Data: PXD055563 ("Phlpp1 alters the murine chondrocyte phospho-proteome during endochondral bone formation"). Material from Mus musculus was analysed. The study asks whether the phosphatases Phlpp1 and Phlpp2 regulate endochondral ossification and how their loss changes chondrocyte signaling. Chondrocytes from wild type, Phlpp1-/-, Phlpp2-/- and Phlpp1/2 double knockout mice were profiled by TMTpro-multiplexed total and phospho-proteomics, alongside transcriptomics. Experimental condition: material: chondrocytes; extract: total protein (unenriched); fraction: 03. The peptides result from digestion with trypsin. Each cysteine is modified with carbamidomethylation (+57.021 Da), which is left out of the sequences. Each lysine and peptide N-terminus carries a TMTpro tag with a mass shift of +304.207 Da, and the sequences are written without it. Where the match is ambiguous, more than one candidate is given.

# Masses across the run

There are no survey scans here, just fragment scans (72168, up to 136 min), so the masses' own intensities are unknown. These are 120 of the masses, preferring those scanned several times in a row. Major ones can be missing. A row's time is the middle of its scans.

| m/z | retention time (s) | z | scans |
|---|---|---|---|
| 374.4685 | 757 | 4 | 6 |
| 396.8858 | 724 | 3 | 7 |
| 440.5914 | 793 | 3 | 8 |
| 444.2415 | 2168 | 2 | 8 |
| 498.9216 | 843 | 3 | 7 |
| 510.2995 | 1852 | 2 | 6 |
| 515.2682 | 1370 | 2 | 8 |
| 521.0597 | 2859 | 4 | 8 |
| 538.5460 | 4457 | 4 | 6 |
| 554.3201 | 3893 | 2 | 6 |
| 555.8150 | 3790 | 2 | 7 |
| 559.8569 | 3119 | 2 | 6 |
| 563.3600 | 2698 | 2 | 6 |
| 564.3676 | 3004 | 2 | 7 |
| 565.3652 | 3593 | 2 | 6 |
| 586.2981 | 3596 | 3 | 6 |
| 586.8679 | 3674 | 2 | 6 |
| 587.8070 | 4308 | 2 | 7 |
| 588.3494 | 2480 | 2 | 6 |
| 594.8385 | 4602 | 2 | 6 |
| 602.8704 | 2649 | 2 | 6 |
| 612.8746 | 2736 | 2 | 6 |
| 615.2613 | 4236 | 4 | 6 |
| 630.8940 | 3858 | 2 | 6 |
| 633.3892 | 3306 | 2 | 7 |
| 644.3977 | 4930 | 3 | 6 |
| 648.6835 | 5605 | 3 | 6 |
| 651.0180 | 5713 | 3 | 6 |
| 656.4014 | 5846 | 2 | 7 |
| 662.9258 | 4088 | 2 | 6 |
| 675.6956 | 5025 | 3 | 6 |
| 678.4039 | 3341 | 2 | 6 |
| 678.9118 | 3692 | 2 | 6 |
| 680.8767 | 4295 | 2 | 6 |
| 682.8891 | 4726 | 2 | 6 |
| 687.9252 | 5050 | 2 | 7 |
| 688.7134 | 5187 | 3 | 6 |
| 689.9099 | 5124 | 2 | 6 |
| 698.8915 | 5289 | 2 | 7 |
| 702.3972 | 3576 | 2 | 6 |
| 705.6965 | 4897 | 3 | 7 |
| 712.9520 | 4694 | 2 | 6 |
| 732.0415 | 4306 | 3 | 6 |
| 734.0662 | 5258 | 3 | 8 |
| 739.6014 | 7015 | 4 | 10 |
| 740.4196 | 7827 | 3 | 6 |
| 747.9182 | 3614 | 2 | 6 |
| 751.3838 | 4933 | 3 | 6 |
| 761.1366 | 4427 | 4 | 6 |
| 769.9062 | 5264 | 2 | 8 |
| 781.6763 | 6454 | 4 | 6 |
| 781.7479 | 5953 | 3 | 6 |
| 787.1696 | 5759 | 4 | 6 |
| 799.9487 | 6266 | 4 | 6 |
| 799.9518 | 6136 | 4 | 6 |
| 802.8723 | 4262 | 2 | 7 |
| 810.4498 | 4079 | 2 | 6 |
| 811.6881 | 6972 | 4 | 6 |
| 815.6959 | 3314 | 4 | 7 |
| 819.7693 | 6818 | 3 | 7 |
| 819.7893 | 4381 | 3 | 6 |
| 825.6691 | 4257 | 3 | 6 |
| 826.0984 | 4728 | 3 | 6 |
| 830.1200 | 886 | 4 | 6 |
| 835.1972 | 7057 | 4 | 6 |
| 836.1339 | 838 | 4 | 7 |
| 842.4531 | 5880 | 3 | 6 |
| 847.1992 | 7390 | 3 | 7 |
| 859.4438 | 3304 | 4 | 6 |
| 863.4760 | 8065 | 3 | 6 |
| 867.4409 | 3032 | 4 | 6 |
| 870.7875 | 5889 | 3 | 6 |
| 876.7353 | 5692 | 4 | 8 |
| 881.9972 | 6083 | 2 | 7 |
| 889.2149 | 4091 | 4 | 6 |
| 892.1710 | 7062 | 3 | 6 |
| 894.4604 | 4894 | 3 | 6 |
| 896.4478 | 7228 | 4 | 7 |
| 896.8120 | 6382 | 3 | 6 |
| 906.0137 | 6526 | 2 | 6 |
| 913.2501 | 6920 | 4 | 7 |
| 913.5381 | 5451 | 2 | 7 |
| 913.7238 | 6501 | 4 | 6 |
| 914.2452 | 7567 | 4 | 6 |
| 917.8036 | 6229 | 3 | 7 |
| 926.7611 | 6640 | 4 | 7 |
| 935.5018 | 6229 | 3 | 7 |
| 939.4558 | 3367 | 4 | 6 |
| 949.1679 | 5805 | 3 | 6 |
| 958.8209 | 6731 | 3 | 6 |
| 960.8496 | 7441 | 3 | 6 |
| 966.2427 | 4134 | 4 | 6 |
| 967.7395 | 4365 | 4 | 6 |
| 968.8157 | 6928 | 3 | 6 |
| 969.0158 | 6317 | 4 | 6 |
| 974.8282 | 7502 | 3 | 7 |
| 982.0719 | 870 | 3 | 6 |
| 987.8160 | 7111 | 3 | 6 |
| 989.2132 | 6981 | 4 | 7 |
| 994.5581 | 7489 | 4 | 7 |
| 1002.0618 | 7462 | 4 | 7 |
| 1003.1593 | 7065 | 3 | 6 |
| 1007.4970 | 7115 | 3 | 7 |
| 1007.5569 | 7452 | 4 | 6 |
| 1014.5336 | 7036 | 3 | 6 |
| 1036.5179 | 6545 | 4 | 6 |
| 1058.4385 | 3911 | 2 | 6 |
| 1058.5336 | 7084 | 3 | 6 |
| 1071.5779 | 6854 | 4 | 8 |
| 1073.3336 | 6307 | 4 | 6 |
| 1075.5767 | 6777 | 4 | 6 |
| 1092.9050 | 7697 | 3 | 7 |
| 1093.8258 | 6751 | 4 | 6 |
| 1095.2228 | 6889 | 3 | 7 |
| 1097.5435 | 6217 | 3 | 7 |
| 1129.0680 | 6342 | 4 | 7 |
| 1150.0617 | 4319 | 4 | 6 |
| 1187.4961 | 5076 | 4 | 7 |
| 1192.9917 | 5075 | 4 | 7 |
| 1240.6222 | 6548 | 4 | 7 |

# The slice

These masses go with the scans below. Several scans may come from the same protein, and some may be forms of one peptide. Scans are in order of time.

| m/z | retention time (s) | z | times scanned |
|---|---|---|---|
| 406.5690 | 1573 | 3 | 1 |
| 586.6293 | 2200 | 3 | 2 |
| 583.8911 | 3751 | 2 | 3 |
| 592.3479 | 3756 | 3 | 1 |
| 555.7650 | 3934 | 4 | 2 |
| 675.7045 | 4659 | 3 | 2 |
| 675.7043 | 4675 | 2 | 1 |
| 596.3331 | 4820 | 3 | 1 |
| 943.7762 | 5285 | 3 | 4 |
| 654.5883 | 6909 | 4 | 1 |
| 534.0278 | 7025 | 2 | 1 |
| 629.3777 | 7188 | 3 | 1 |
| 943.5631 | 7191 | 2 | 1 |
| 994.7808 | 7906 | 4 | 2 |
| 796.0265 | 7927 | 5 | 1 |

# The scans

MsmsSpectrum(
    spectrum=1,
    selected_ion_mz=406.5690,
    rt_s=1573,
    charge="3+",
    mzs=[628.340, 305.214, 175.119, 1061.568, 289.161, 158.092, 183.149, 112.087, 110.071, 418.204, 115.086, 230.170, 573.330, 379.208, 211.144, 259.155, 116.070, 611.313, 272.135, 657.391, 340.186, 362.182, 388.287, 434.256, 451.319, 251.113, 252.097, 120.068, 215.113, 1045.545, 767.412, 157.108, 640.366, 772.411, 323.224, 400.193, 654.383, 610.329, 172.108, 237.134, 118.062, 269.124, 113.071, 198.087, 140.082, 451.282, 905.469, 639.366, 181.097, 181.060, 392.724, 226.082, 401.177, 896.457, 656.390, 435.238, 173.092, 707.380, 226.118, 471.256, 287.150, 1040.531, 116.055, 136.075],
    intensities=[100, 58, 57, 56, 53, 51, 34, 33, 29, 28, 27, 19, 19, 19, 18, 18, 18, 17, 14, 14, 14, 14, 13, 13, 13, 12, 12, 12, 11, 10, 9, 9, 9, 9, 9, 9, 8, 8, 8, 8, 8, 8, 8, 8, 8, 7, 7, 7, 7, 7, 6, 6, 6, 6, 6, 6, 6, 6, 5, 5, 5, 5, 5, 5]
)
Match: ERPLEGGR (secure, 99%)
Source protein: Bone morphogenetic protein receptor type-2 (Bmpr2, O35607)
Labelled peaks: 112.087 -> imm R-NH3, 157.108 -> y1-H2O, 158.092 -> y1-NH3, 175.119 -> y1, 215.113 -> y2-NH3, 272.135 -> y3-NH3, 289.161 -> y3, 305.214 -> intact tag, 340.186 -> int. PLE, 392.724 -> y7++, 400.193 -> y4-H2O, 401.177 -> y4-NH3, 418.204 -> y4, 434.256 -> b1, 573.330 -> b2-NH3, 610.329 -> y6-H2O, 611.313 -> y6-NH3, 628.340 -> y6, 767.412 -> y7-NH3

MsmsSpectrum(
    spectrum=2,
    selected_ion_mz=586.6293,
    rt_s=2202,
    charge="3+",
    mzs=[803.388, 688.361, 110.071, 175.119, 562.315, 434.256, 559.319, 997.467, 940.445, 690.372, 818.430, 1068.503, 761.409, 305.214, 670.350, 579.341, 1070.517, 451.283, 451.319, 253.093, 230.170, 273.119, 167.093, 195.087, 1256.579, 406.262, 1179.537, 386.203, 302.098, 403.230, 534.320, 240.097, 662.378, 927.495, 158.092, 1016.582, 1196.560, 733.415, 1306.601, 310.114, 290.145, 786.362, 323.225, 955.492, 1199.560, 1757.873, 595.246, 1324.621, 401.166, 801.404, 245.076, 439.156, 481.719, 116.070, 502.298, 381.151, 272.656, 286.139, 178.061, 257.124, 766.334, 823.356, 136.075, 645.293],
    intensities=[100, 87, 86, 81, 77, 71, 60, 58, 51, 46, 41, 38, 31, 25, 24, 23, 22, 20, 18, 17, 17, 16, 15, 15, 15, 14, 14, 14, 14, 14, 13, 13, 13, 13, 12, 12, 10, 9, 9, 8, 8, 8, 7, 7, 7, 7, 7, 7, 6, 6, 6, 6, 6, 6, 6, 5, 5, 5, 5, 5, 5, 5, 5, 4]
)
Match: EQQAGHDEGVLDR (secure, 99%)
Source protein: Bone morphogenetic protein receptor type-2 (Bmpr2, O35607)
Labelled peaks: 110.071 -> imm H, 158.092 -> y1-NH3, 167.093 -> int. GH-CO, 175.119 -> y1, 195.087 -> int. GH, 245.076 -> int. DE, 253.093 -> int. HD, 257.124 -> int. QQ, 273.119 -> y2-NH3, 286.139 -> int. EGV, 290.145 -> y2, 302.098 -> int. DEG, 305.214 -> intact tag, 310.114 -> int. GHD, 381.151 -> int. AGHD, 386.203 -> y3-NH3, 401.166 -> int. DEGV, 403.230 -> y3, 406.262 -> a1, 434.256 -> b1, 439.156 -> int. GHDE, 502.298 -> y4, 534.320 -> a2, 559.319 -> y5, 562.315 -> b2, 662.378 -> a3, 670.350 -> y6-H2O, 688.361 -> y6, 690.372 -> b3, 733.415 -> a4, 761.409 -> b4, 786.362 -> y7-NH3, 801.404 -> b5-NH3, 803.388 -> y7, 818.430 -> b5, 927.495 -> a6, 940.445 -> y8, 955.492 -> b6, 997.467 -> y9, 1068.503 -> y10, 1070.517 -> b7, 1179.537 -> y11-NH3, 1196.560 -> y11, 1199.560 -> b8, 1256.579 -> b9, 1306.601 -> y12-H2O, 1324.621 -> y12, 1757.873 -> prec

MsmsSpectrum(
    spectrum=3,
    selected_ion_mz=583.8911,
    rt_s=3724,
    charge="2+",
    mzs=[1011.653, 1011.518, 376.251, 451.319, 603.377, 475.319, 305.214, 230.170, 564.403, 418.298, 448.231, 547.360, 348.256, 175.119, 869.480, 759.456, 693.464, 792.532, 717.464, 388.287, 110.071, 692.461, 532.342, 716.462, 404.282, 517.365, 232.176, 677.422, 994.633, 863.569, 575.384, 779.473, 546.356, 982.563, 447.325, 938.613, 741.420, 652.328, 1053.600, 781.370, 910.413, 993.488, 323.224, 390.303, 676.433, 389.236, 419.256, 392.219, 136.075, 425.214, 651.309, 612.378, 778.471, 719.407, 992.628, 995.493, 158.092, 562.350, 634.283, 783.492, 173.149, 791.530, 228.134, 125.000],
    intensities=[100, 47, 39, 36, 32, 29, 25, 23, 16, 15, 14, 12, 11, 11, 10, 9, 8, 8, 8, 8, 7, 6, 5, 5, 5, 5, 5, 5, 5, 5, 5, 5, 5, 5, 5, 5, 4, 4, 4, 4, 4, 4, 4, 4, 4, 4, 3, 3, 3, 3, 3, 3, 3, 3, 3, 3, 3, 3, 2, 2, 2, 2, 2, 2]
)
Match: no reliable match

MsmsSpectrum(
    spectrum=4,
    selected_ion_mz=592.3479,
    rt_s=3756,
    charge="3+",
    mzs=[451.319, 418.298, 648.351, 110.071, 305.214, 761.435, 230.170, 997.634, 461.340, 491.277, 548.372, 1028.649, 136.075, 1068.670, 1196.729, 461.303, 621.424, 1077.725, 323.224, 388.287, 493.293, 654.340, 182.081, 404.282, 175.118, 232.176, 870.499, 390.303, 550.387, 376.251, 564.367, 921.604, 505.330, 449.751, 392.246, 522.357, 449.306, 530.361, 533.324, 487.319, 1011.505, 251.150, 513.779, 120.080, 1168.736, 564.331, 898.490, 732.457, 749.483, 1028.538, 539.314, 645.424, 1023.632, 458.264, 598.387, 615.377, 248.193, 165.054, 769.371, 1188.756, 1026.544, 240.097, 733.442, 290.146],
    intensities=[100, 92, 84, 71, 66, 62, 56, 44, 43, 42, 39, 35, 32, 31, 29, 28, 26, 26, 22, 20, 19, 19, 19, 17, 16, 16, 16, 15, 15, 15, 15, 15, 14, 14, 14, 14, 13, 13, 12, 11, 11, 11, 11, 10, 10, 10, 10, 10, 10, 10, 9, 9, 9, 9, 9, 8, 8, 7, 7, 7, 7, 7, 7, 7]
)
Match: LDDLHQQAVK (secure, 99%)
Source protein: Kinetochore protein NDC80 homolog (Ndc80, Q9D0F1)
Labelled peaks: 110.071 -> imm H, 305.214 -> intact tag, 390.303 -> a1, 418.298 -> b1, 449.751 -> b5++, 451.319 -> y1, 505.330 -> a2, 513.779 -> b6++, 533.324 -> b2, 550.387 -> y2, 621.424 -> y3, 648.351 -> b3, 732.457 -> y4-NH3, 733.442 -> a4, 749.483 -> y4, 761.435 -> b4, 870.499 -> a5, 898.490 -> b5, 1026.544 -> b6

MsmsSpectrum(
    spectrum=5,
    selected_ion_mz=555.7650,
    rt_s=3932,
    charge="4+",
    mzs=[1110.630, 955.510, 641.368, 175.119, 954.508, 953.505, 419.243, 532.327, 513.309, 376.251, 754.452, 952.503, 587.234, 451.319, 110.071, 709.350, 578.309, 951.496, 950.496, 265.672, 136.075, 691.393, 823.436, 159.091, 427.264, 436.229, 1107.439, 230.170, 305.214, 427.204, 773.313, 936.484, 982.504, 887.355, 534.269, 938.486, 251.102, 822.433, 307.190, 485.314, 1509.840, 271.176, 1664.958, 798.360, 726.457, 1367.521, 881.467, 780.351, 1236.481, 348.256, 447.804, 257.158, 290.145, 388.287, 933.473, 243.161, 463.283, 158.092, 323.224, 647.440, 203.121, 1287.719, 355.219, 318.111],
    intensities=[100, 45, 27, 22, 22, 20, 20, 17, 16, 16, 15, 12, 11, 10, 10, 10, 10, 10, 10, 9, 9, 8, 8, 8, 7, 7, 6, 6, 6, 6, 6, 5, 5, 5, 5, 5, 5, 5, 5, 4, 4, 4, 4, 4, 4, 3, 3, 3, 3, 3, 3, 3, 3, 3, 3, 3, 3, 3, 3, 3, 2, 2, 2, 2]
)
Match: AHQLVMEGYNWCHDR (secure, 99%)
Source protein: Serine/threonine-protein phosphatase 2A catalytic subunit alpha isoform (Ppp2ca, P63330) (or a close relative)
Labelled peaks: 110.071 -> imm H, 136.075 -> imm Y, 158.092 -> y1-NH3, 159.091 -> imm W, 175.119 -> y1, 257.158 -> b2++, 290.145 -> y2, 305.214 -> intact tag, 318.111 -> int. MEG, 348.256 -> a1, 376.251 -> b1, 427.204 -> y3, 427.264 -> b5++, 485.314 -> a2, 513.309 -> b2, 587.234 -> y4, 641.368 -> b3, 726.457 -> a4, 754.452 -> b4, 773.313 -> y5, 887.355 -> y6, 1107.439 -> y8, 1236.481 -> y9, 1367.521 -> y10

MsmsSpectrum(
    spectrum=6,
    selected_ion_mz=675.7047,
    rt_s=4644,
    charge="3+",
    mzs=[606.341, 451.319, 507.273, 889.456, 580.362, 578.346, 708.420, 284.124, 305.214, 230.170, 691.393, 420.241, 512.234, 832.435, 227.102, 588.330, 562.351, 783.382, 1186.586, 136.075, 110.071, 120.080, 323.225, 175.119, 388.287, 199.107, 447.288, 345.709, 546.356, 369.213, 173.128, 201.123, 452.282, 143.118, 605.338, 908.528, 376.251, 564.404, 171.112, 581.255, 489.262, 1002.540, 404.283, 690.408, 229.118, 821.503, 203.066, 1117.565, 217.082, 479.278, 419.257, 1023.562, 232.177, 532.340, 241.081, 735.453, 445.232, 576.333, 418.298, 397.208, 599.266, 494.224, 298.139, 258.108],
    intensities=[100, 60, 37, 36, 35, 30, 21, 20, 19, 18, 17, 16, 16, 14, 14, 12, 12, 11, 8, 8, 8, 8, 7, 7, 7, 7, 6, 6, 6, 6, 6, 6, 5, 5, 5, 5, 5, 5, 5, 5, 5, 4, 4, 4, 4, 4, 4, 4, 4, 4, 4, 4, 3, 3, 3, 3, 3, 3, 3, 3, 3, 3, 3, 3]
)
Match: DSVPEGIDSLQEK (secure, 99%)
Source protein: Long-chain fatty acid transport protein 6 (Slc27a6, E9Q9W4)
Labelled peaks: 143.118 -> int. GI-CO, 171.112 -> int. GI, 173.128 -> int. SL-CO, 199.107 -> int. PE-CO, 201.123 -> int. SL, 203.066 -> int. DS, 227.102 -> int. PE, 229.118 -> int. ID, 258.108 -> int. QE, 284.124 -> int. PEG, 305.214 -> intact tag, 345.709 -> y3-H2O++, 397.208 -> int. PEGI, 420.241 -> b1, 451.319 -> y1, 479.278 -> a2, 489.262 -> b2-H2O, 507.273 -> b2, 512.234 -> int. PEGID, 562.351 -> y2-H2O, 578.346 -> a3, 580.362 -> y2, 588.330 -> b3-H2O, 599.266 -> int. PEGIDS, 606.341 -> b3, 690.408 -> y3-H2O, 691.393 -> y3-NH3, 708.420 -> y3, 821.503 -> y4, 832.435 -> b5, 889.456 -> b6, 908.528 -> y5, 1002.540 -> b7, 1023.562 -> y6, 1117.565 -> b8, 1186.586 -> b9-H2O

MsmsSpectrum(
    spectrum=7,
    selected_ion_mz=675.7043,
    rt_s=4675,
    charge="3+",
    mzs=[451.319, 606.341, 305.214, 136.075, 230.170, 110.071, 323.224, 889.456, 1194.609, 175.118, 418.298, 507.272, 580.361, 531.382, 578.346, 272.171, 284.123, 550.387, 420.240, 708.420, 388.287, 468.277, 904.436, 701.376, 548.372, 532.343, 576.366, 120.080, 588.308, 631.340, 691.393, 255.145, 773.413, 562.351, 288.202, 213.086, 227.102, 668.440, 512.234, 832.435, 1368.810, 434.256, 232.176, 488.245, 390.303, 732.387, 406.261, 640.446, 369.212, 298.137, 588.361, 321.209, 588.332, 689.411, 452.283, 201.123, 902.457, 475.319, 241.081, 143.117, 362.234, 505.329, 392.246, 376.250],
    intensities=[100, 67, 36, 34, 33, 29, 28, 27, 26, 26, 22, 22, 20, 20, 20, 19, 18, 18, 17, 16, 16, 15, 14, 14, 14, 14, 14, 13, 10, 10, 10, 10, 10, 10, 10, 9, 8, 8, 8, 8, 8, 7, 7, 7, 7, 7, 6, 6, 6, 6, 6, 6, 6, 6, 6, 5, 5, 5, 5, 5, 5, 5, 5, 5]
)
The same precursor as scan 6. The peaks in common include that scan's b1, b2, b3, b5, b6, y1, y2 and y3.
Match: DSVPEGIDSLQEK (secure, 99%)
Source protein: Long-chain fatty acid transport protein 6 (Slc27a6, E9Q9W4)
Labelled peaks: 284.123 -> int. PEG, 305.214 -> intact tag, 392.246 -> a1, 420.240 -> b1, 451.319 -> y1, 507.272 -> b2, 512.234 -> int. PEGID, 562.351 -> y2-H2O, 578.346 -> a3, 580.361 -> y2, 588.332 -> b3-H2O, 606.341 -> b3, 691.393 -> y3-NH3, 701.376 -> y10-H2O++, 708.420 -> y3, 832.435 -> b5, 889.456 -> b6

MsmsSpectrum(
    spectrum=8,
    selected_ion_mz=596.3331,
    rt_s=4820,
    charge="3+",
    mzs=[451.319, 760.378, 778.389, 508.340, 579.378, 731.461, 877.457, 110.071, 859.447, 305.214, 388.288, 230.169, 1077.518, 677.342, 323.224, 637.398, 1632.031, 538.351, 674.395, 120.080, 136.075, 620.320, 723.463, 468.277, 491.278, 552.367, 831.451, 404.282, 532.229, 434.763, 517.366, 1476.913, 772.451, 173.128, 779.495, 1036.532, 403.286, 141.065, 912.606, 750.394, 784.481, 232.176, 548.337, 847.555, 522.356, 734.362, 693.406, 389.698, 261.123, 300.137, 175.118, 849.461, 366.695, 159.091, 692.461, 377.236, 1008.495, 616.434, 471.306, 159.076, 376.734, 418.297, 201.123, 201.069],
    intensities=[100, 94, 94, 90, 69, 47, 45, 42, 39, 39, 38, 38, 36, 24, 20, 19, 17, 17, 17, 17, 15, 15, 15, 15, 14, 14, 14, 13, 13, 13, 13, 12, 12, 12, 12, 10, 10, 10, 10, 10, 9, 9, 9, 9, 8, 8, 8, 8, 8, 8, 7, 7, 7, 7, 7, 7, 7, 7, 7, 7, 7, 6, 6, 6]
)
Match: GEEGTVMSLAGK (secure, 99%)
Source protein: Mitochondrial import receptor subunit TOM40 homolog (Tomm40, Q9QYA2)
Labelled peaks: 141.065 -> int. GT-H2O, 159.076 -> int. GT, 173.128 -> int. TV-CO, 201.123 -> int. TV, 305.214 -> intact tag, 451.319 -> y1, 491.278 -> b2, 508.340 -> y2, 579.378 -> y3, 620.320 -> b3, 677.342 -> b4, 692.461 -> y4, 750.394 -> a5, 760.378 -> b5-H2O, 778.389 -> b5, 779.495 -> y5, 849.461 -> a6, 859.447 -> b6-H2O, 877.457 -> b6, 1008.495 -> b7, 1077.518 -> b8-H2O

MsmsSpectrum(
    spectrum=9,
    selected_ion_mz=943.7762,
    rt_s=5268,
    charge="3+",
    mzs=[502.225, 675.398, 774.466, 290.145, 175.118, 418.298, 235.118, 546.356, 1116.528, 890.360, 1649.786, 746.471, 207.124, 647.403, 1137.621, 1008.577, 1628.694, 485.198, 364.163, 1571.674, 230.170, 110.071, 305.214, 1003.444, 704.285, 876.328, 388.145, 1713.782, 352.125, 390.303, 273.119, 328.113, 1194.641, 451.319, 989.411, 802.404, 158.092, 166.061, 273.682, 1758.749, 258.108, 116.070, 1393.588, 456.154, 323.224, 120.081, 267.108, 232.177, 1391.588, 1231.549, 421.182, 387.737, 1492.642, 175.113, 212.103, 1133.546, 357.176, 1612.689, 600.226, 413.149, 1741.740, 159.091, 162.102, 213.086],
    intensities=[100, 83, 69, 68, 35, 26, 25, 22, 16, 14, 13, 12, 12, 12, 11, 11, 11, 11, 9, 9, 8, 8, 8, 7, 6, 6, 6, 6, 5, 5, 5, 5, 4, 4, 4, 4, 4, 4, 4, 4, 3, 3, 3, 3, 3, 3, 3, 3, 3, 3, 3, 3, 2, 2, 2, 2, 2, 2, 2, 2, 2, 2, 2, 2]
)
Match: LQEVPHEGPM(ox)CDLLWSDPDDR (secure, 99%)
Source protein: Serine/threonine-protein phosphatase 2A catalytic subunit alpha isoform (Ppp2ca, P63330) (or a close relative)
Labelled peaks: 110.071 -> imm H, 158.092 -> y1-NH3, 159.091 -> imm W, 175.118 -> y1, 207.124 -> int. PH-CO, 213.086 -> int. DP, 235.118 -> int. PH, 258.108 -> int. QE, 267.108 -> int. HE, 273.119 -> y2-NH3, 290.145 -> y2, 305.214 -> intact tag, 328.113 -> int. DPD, 357.176 -> int. QEV, 364.163 -> int. PHE, 388.145 -> y3-NH3, 390.303 -> a1, 418.298 -> b1, 421.182 -> int. PHEG, 485.198 -> y4-NH3, 502.225 -> y4, 546.356 -> b2, 600.226 -> y5-NH3, 647.403 -> a3, 675.398 -> b3, 704.285 -> y6, 746.471 -> a4, 774.466 -> b4, 890.360 -> y7, 1003.444 -> y8, 1008.577 -> b6, 1116.528 -> y9, 1137.621 -> b7, 1194.641 -> b8, 1231.549 -> y10, 1391.588 -> y11, 1571.674 -> y13-CH4SO, 1628.694 -> y14-CH4SO, 1649.786 -> b12-CH4SO, 1713.782 -> b12

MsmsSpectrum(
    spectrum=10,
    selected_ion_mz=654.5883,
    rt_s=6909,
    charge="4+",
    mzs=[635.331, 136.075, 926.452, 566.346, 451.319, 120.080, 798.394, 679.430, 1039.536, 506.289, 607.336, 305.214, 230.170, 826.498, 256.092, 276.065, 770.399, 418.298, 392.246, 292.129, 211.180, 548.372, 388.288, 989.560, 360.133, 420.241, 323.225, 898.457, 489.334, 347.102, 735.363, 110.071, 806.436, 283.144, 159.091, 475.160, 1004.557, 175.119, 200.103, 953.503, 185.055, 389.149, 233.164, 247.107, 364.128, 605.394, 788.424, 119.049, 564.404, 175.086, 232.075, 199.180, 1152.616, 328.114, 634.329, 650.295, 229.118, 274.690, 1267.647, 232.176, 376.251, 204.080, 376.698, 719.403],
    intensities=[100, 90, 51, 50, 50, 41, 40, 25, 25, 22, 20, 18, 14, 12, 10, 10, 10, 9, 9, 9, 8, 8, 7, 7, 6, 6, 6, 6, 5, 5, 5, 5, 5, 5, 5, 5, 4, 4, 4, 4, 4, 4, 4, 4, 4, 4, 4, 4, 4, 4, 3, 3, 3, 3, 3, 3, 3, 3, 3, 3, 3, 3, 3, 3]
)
Match: SNEYQLIDCAQYFLDK (secure, 99%)
Source protein: Guanine nucleotide-binding protein G(s) subunit alpha isoforms XLas (Gnas, Q6R0H7)
Labelled peaks: 120.080 -> imm F, 136.075 -> imm Y, 200.103 -> int. AQ, 204.080 -> int. CA-CO, 229.118 -> int. ID, 232.075 -> int. CA, 276.065 -> int. DC, 292.129 -> int. YQ, 305.214 -> intact tag, 347.102 -> int. DCA, 360.133 -> int. CAQ, 389.149 -> int. IDC, 392.246 -> b1, 451.319 -> y1, 475.160 -> int. DCAQ, 506.289 -> b2, 566.346 -> y2, 607.336 -> a3, 635.331 -> b3, 679.430 -> y3, 770.399 -> a4, 798.394 -> b4, 826.498 -> y4, 898.457 -> a5, 926.452 -> b5, 989.560 -> y5, 1039.536 -> b6, 1152.616 -> b7, 1267.647 -> b8

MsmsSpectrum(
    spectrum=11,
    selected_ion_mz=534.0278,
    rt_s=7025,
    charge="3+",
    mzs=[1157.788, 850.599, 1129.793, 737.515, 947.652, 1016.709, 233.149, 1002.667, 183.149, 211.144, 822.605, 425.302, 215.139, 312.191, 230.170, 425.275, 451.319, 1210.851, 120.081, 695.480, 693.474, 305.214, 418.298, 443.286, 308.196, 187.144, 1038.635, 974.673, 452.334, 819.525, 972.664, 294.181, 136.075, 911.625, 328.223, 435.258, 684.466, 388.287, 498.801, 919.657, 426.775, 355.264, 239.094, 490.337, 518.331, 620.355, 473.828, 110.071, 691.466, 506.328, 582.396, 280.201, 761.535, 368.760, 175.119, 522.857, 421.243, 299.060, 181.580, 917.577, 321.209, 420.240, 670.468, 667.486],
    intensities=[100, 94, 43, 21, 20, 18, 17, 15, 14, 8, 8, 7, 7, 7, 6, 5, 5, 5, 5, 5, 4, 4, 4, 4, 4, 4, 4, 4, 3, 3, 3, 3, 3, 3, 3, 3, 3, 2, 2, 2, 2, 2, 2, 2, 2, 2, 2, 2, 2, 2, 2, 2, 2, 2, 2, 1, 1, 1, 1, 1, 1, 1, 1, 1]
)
Match: KLPPLPLTL (secure, 99%)
Source protein: Mitochondrial import receptor subunit TOM40 homolog (Tomm40, Q9QYA2)
Labelled peaks: 183.149 -> int. LP-CO, 211.144 -> int. LP, 215.139 -> y2-H2O, 233.149 -> y2, 294.181 -> int. PLT-H2O, 305.214 -> intact tag, 308.196 -> int. LPP, 312.191 -> int. PLT, 328.223 -> y3-H2O, 425.275 -> y4-H2O, 443.286 -> y4, 518.331 -> int. PPLPL, 522.857 -> b4++, 684.466 -> b7++, 737.515 -> b1, 822.605 -> a2, 850.599 -> b2, 919.657 -> a3, 947.652 -> b3, 1129.793 -> a5, 1157.788 -> b5

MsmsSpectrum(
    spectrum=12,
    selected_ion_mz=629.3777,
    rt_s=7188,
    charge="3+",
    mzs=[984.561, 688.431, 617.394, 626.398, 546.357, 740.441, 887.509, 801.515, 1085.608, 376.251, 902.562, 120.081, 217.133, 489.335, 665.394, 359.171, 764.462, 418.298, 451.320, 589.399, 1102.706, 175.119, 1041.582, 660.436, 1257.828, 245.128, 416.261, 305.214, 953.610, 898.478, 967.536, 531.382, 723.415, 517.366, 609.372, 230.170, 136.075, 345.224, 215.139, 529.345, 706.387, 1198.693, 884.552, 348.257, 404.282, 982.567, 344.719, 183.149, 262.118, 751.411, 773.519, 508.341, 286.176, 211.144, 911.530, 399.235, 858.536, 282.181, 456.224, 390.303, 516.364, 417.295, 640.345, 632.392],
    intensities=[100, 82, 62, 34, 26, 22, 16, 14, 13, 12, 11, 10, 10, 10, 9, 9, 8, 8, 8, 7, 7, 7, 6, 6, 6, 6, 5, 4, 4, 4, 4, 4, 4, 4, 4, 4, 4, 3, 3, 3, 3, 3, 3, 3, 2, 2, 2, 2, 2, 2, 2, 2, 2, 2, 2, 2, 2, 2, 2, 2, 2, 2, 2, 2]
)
Match: ALGAALTPFNPLAGLR (secure, 99%)
Source protein: 1-acylglycerol-3-phosphate O-acyltransferase ABHD5 (Abhd5, Q9DBL9)
Labelled peaks: 120.081 -> imm F, 175.119 -> y1, 183.149 -> int. PL-CO, 211.144 -> int. PL, 215.139 -> int. LT, 217.133 -> int. PF-CO, 245.128 -> int. PF, 262.118 -> int. FN, 282.181 -> int. PLA, 286.176 -> int. ALT, 305.214 -> intact tag, 345.224 -> y3, 348.257 -> a1, 359.171 -> int. PFN, 376.251 -> b1, 399.235 -> y4-NH3, 416.261 -> y4, 456.224 -> int. PFNP, 489.335 -> b2, 529.345 -> y5, 546.357 -> b3, 589.399 -> a4, 609.372 -> y6-NH3, 617.394 -> b4, 626.398 -> y6, 640.345 -> int. PFNPLA, 660.436 -> a5, 688.431 -> b5, 723.415 -> y7-NH3, 740.441 -> y7, 773.519 -> a6, 801.515 -> b6, 884.552 -> b7-H2O, 887.509 -> y8, 902.562 -> b7, 967.536 -> y9-NH3, 984.561 -> y9, 1085.608 -> y10, 1198.693 -> y11

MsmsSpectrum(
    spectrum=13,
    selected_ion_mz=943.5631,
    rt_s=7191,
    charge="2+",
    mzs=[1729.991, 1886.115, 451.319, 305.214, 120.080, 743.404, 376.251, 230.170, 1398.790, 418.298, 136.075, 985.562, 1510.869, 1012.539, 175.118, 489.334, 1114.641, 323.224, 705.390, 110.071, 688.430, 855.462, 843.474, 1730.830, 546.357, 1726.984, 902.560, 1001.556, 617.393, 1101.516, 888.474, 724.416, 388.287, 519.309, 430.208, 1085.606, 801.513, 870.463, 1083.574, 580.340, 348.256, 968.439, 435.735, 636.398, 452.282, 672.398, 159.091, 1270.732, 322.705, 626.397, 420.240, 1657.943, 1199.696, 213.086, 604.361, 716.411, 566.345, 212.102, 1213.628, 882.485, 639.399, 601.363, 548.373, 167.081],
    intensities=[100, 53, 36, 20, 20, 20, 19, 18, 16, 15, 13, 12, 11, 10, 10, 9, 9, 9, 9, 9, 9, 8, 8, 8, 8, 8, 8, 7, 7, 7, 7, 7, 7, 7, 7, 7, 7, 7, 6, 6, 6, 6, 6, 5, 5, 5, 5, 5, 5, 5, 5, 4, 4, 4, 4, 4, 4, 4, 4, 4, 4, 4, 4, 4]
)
Same neutral mass as scan 12, in a different charge state and at about the same time. Recurring here: scan 12's b3, b4, b5, b6, b7, y1, y6 and y10.
Match: ALGAALTPFNPLAGLR (secure, 99%)
Source protein: 1-acylglycerol-3-phosphate O-acyltransferase ABHD5 (Abhd5, Q9DBL9)
Labelled peaks: 120.080 -> imm F, 175.118 -> y1, 305.214 -> intact tag, 348.256 -> a1, 376.251 -> b1, 489.334 -> b2, 546.357 -> b3, 617.393 -> b4, 626.397 -> y6, 688.430 -> b5, 801.513 -> b6, 902.560 -> b7, 1085.606 -> y10, 1510.869 -> y15, 1886.115 -> prec

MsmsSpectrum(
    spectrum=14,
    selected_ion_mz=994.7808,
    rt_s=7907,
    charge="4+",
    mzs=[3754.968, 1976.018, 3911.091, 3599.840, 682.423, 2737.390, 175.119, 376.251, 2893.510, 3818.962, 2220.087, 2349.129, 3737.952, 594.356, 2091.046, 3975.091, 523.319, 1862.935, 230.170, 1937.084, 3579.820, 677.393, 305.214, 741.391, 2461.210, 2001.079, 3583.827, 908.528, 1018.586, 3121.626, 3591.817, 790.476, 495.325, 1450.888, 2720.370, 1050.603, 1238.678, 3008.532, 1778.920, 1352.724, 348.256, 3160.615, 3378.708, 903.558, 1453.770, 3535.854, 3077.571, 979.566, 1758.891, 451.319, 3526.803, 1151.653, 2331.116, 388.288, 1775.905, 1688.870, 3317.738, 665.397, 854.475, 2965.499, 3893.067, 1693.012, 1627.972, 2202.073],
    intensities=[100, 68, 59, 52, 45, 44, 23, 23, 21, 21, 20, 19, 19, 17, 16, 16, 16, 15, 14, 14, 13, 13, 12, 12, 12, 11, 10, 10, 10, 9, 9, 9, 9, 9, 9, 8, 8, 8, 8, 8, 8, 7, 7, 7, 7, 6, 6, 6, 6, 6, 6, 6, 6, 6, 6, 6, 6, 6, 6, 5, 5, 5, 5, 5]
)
Match: AFAM(ox)IIDKLEEDISSSMTNSTAASRPPVTLR (probable, 90%)
Source protein: Poly(rC)-binding protein 2 (Pcbp2, Q61990)
Labelled peaks: 175.119 -> y1, 305.214 -> intact tag, 348.256 -> a1, 376.251 -> b1, 495.325 -> a2, 523.319 -> b2, 594.356 -> b3, 665.397 -> y6-NH3, 677.393 -> b4-CH4SO, 682.423 -> y6, 741.391 -> b4, 790.476 -> b5-CH4SO, 854.475 -> b5, 903.558 -> b6-CH4SO, 908.528 -> y8-NH3, 979.566 -> y9-NH3, 1018.586 -> b7-CH4SO, 1050.603 -> y10-NH3, 1151.653 -> y11-NH3, 1238.678 -> y12-NH3, 1352.724 -> y13-NH3, 1450.888 -> b8-CH4SO, 1453.770 -> y14-NH3, 1627.972 -> b9, 1688.870 -> y16, 1693.012 -> b10-CH4SO, 1758.891 -> y17-NH3, 1775.905 -> y17, 1862.935 -> y18, 1937.084 -> b12-CH4SO, 1976.018 -> y19, 2001.079 -> b12, 2091.046 -> y20, 2202.073 -> y21-H2O, 2220.087 -> y21, 2331.116 -> y22-H2O, 2349.129 -> y22, 3583.827 -> y30-NH3

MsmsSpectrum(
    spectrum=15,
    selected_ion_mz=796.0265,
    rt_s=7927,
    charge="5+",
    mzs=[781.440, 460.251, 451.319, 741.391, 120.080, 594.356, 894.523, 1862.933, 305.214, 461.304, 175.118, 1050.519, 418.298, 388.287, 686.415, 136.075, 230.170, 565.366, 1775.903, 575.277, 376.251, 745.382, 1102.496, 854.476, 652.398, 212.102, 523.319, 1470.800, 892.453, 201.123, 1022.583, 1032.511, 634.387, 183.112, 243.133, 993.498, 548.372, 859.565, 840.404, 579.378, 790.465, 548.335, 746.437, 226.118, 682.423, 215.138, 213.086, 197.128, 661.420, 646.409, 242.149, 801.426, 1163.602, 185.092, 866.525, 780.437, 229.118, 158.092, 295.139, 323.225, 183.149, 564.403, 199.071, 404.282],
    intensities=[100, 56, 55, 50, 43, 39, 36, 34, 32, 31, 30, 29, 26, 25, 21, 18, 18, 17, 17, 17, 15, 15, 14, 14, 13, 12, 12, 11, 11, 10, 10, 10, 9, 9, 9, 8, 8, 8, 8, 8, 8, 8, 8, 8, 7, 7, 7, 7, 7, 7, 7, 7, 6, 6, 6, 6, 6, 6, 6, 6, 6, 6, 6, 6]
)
Same neutral mass as scan 14, at another charge and at about the same time. Shared peaks include that scan's b2, b3, b4, b5, y1, y6, y17 and y18.
Match: AFAM(ox)IIDKLEEDISSSMTNSTAASRPPVTLR (probable, 90%)
Source protein: Poly(rC)-binding protein 2 (Pcbp2, Q61990)
Labelled peaks: 120.080 -> imm F, 158.092 -> y1-NH3, 175.118 -> y1, 305.214 -> intact tag, 376.251 -> b1, 523.319 -> b2, 594.356 -> b3, 661.420 -> int. IDK, 682.423 -> y6, 741.391 -> b4, 790.465 -> int. DKLE, 801.426 -> y15++, 854.476 -> b5, 1163.602 -> b27+++, 1470.800 -> y14, 1775.903 -> y17, 1862.933 -> y18

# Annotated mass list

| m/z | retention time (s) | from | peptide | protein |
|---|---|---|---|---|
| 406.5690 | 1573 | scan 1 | ERPLEGGR | Bmpr2 |
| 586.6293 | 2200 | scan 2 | EQQAGHDEGVLDR | Bmpr2 |
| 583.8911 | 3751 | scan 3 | unassigned | - |
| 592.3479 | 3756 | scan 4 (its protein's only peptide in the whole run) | LDDLHQQAVK | Ndc80 (rests on one peptide) |
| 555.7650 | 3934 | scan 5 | AHQLVMEGYNWCHDR | Ppp2ca (or a close relative) |
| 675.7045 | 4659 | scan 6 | DSVPEGIDSLQEK | Slc27a6 |
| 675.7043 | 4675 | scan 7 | DSVPEGIDSLQEK | Slc27a6 |
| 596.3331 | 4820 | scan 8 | GEEGTVMSLAGK | Tomm40 |
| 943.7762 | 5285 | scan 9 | LQEVPHEGPM(ox)CDLLWSDPDDR | Ppp2ca (or a close relative) |
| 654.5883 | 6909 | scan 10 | SNEYQLIDCAQYFLDK | Gnas |
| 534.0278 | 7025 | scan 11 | KLPPLPLTL | Tomm40 |
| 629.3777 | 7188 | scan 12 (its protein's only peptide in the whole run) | ALGAALTPFNPLAGLR | Abhd5 (rests on one peptide) |
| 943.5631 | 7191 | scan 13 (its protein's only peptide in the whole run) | ALGAALTPFNPLAGLR | Abhd5 (rests on one peptide) |
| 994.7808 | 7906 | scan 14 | AFAM(ox)IIDKLEEDISSSMTNSTAASRPPVTLR | Pcbp2 |
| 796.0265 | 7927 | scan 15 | AFAM(ox)IIDKLEEDISSSMTNSTAASRPPVTLR | Pcbp2 |

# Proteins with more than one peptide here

- Scans 1 and 2: 2 peptides of Bone morphogenetic protein receptor type-2 (Bmpr2, O35607). These scans cover residues 874-886 and 892-899 of its 1038 residues.
- Scans 5 and 9: 2 peptides of Serine/threonine-protein phosphatase 2A catalytic subunit alpha isoform (Ppp2ca, P63330). These scans cover residues 186-206 and 240-254 of its 309 residues. Each could also come from a close relative.
- Scans 8 and 11: 2 peptides of Mitochondrial import receptor subunit TOM40 homolog (Tomm40, Q9QYA2). These scans cover residues 242-253 and 331-339 of its 361 residues.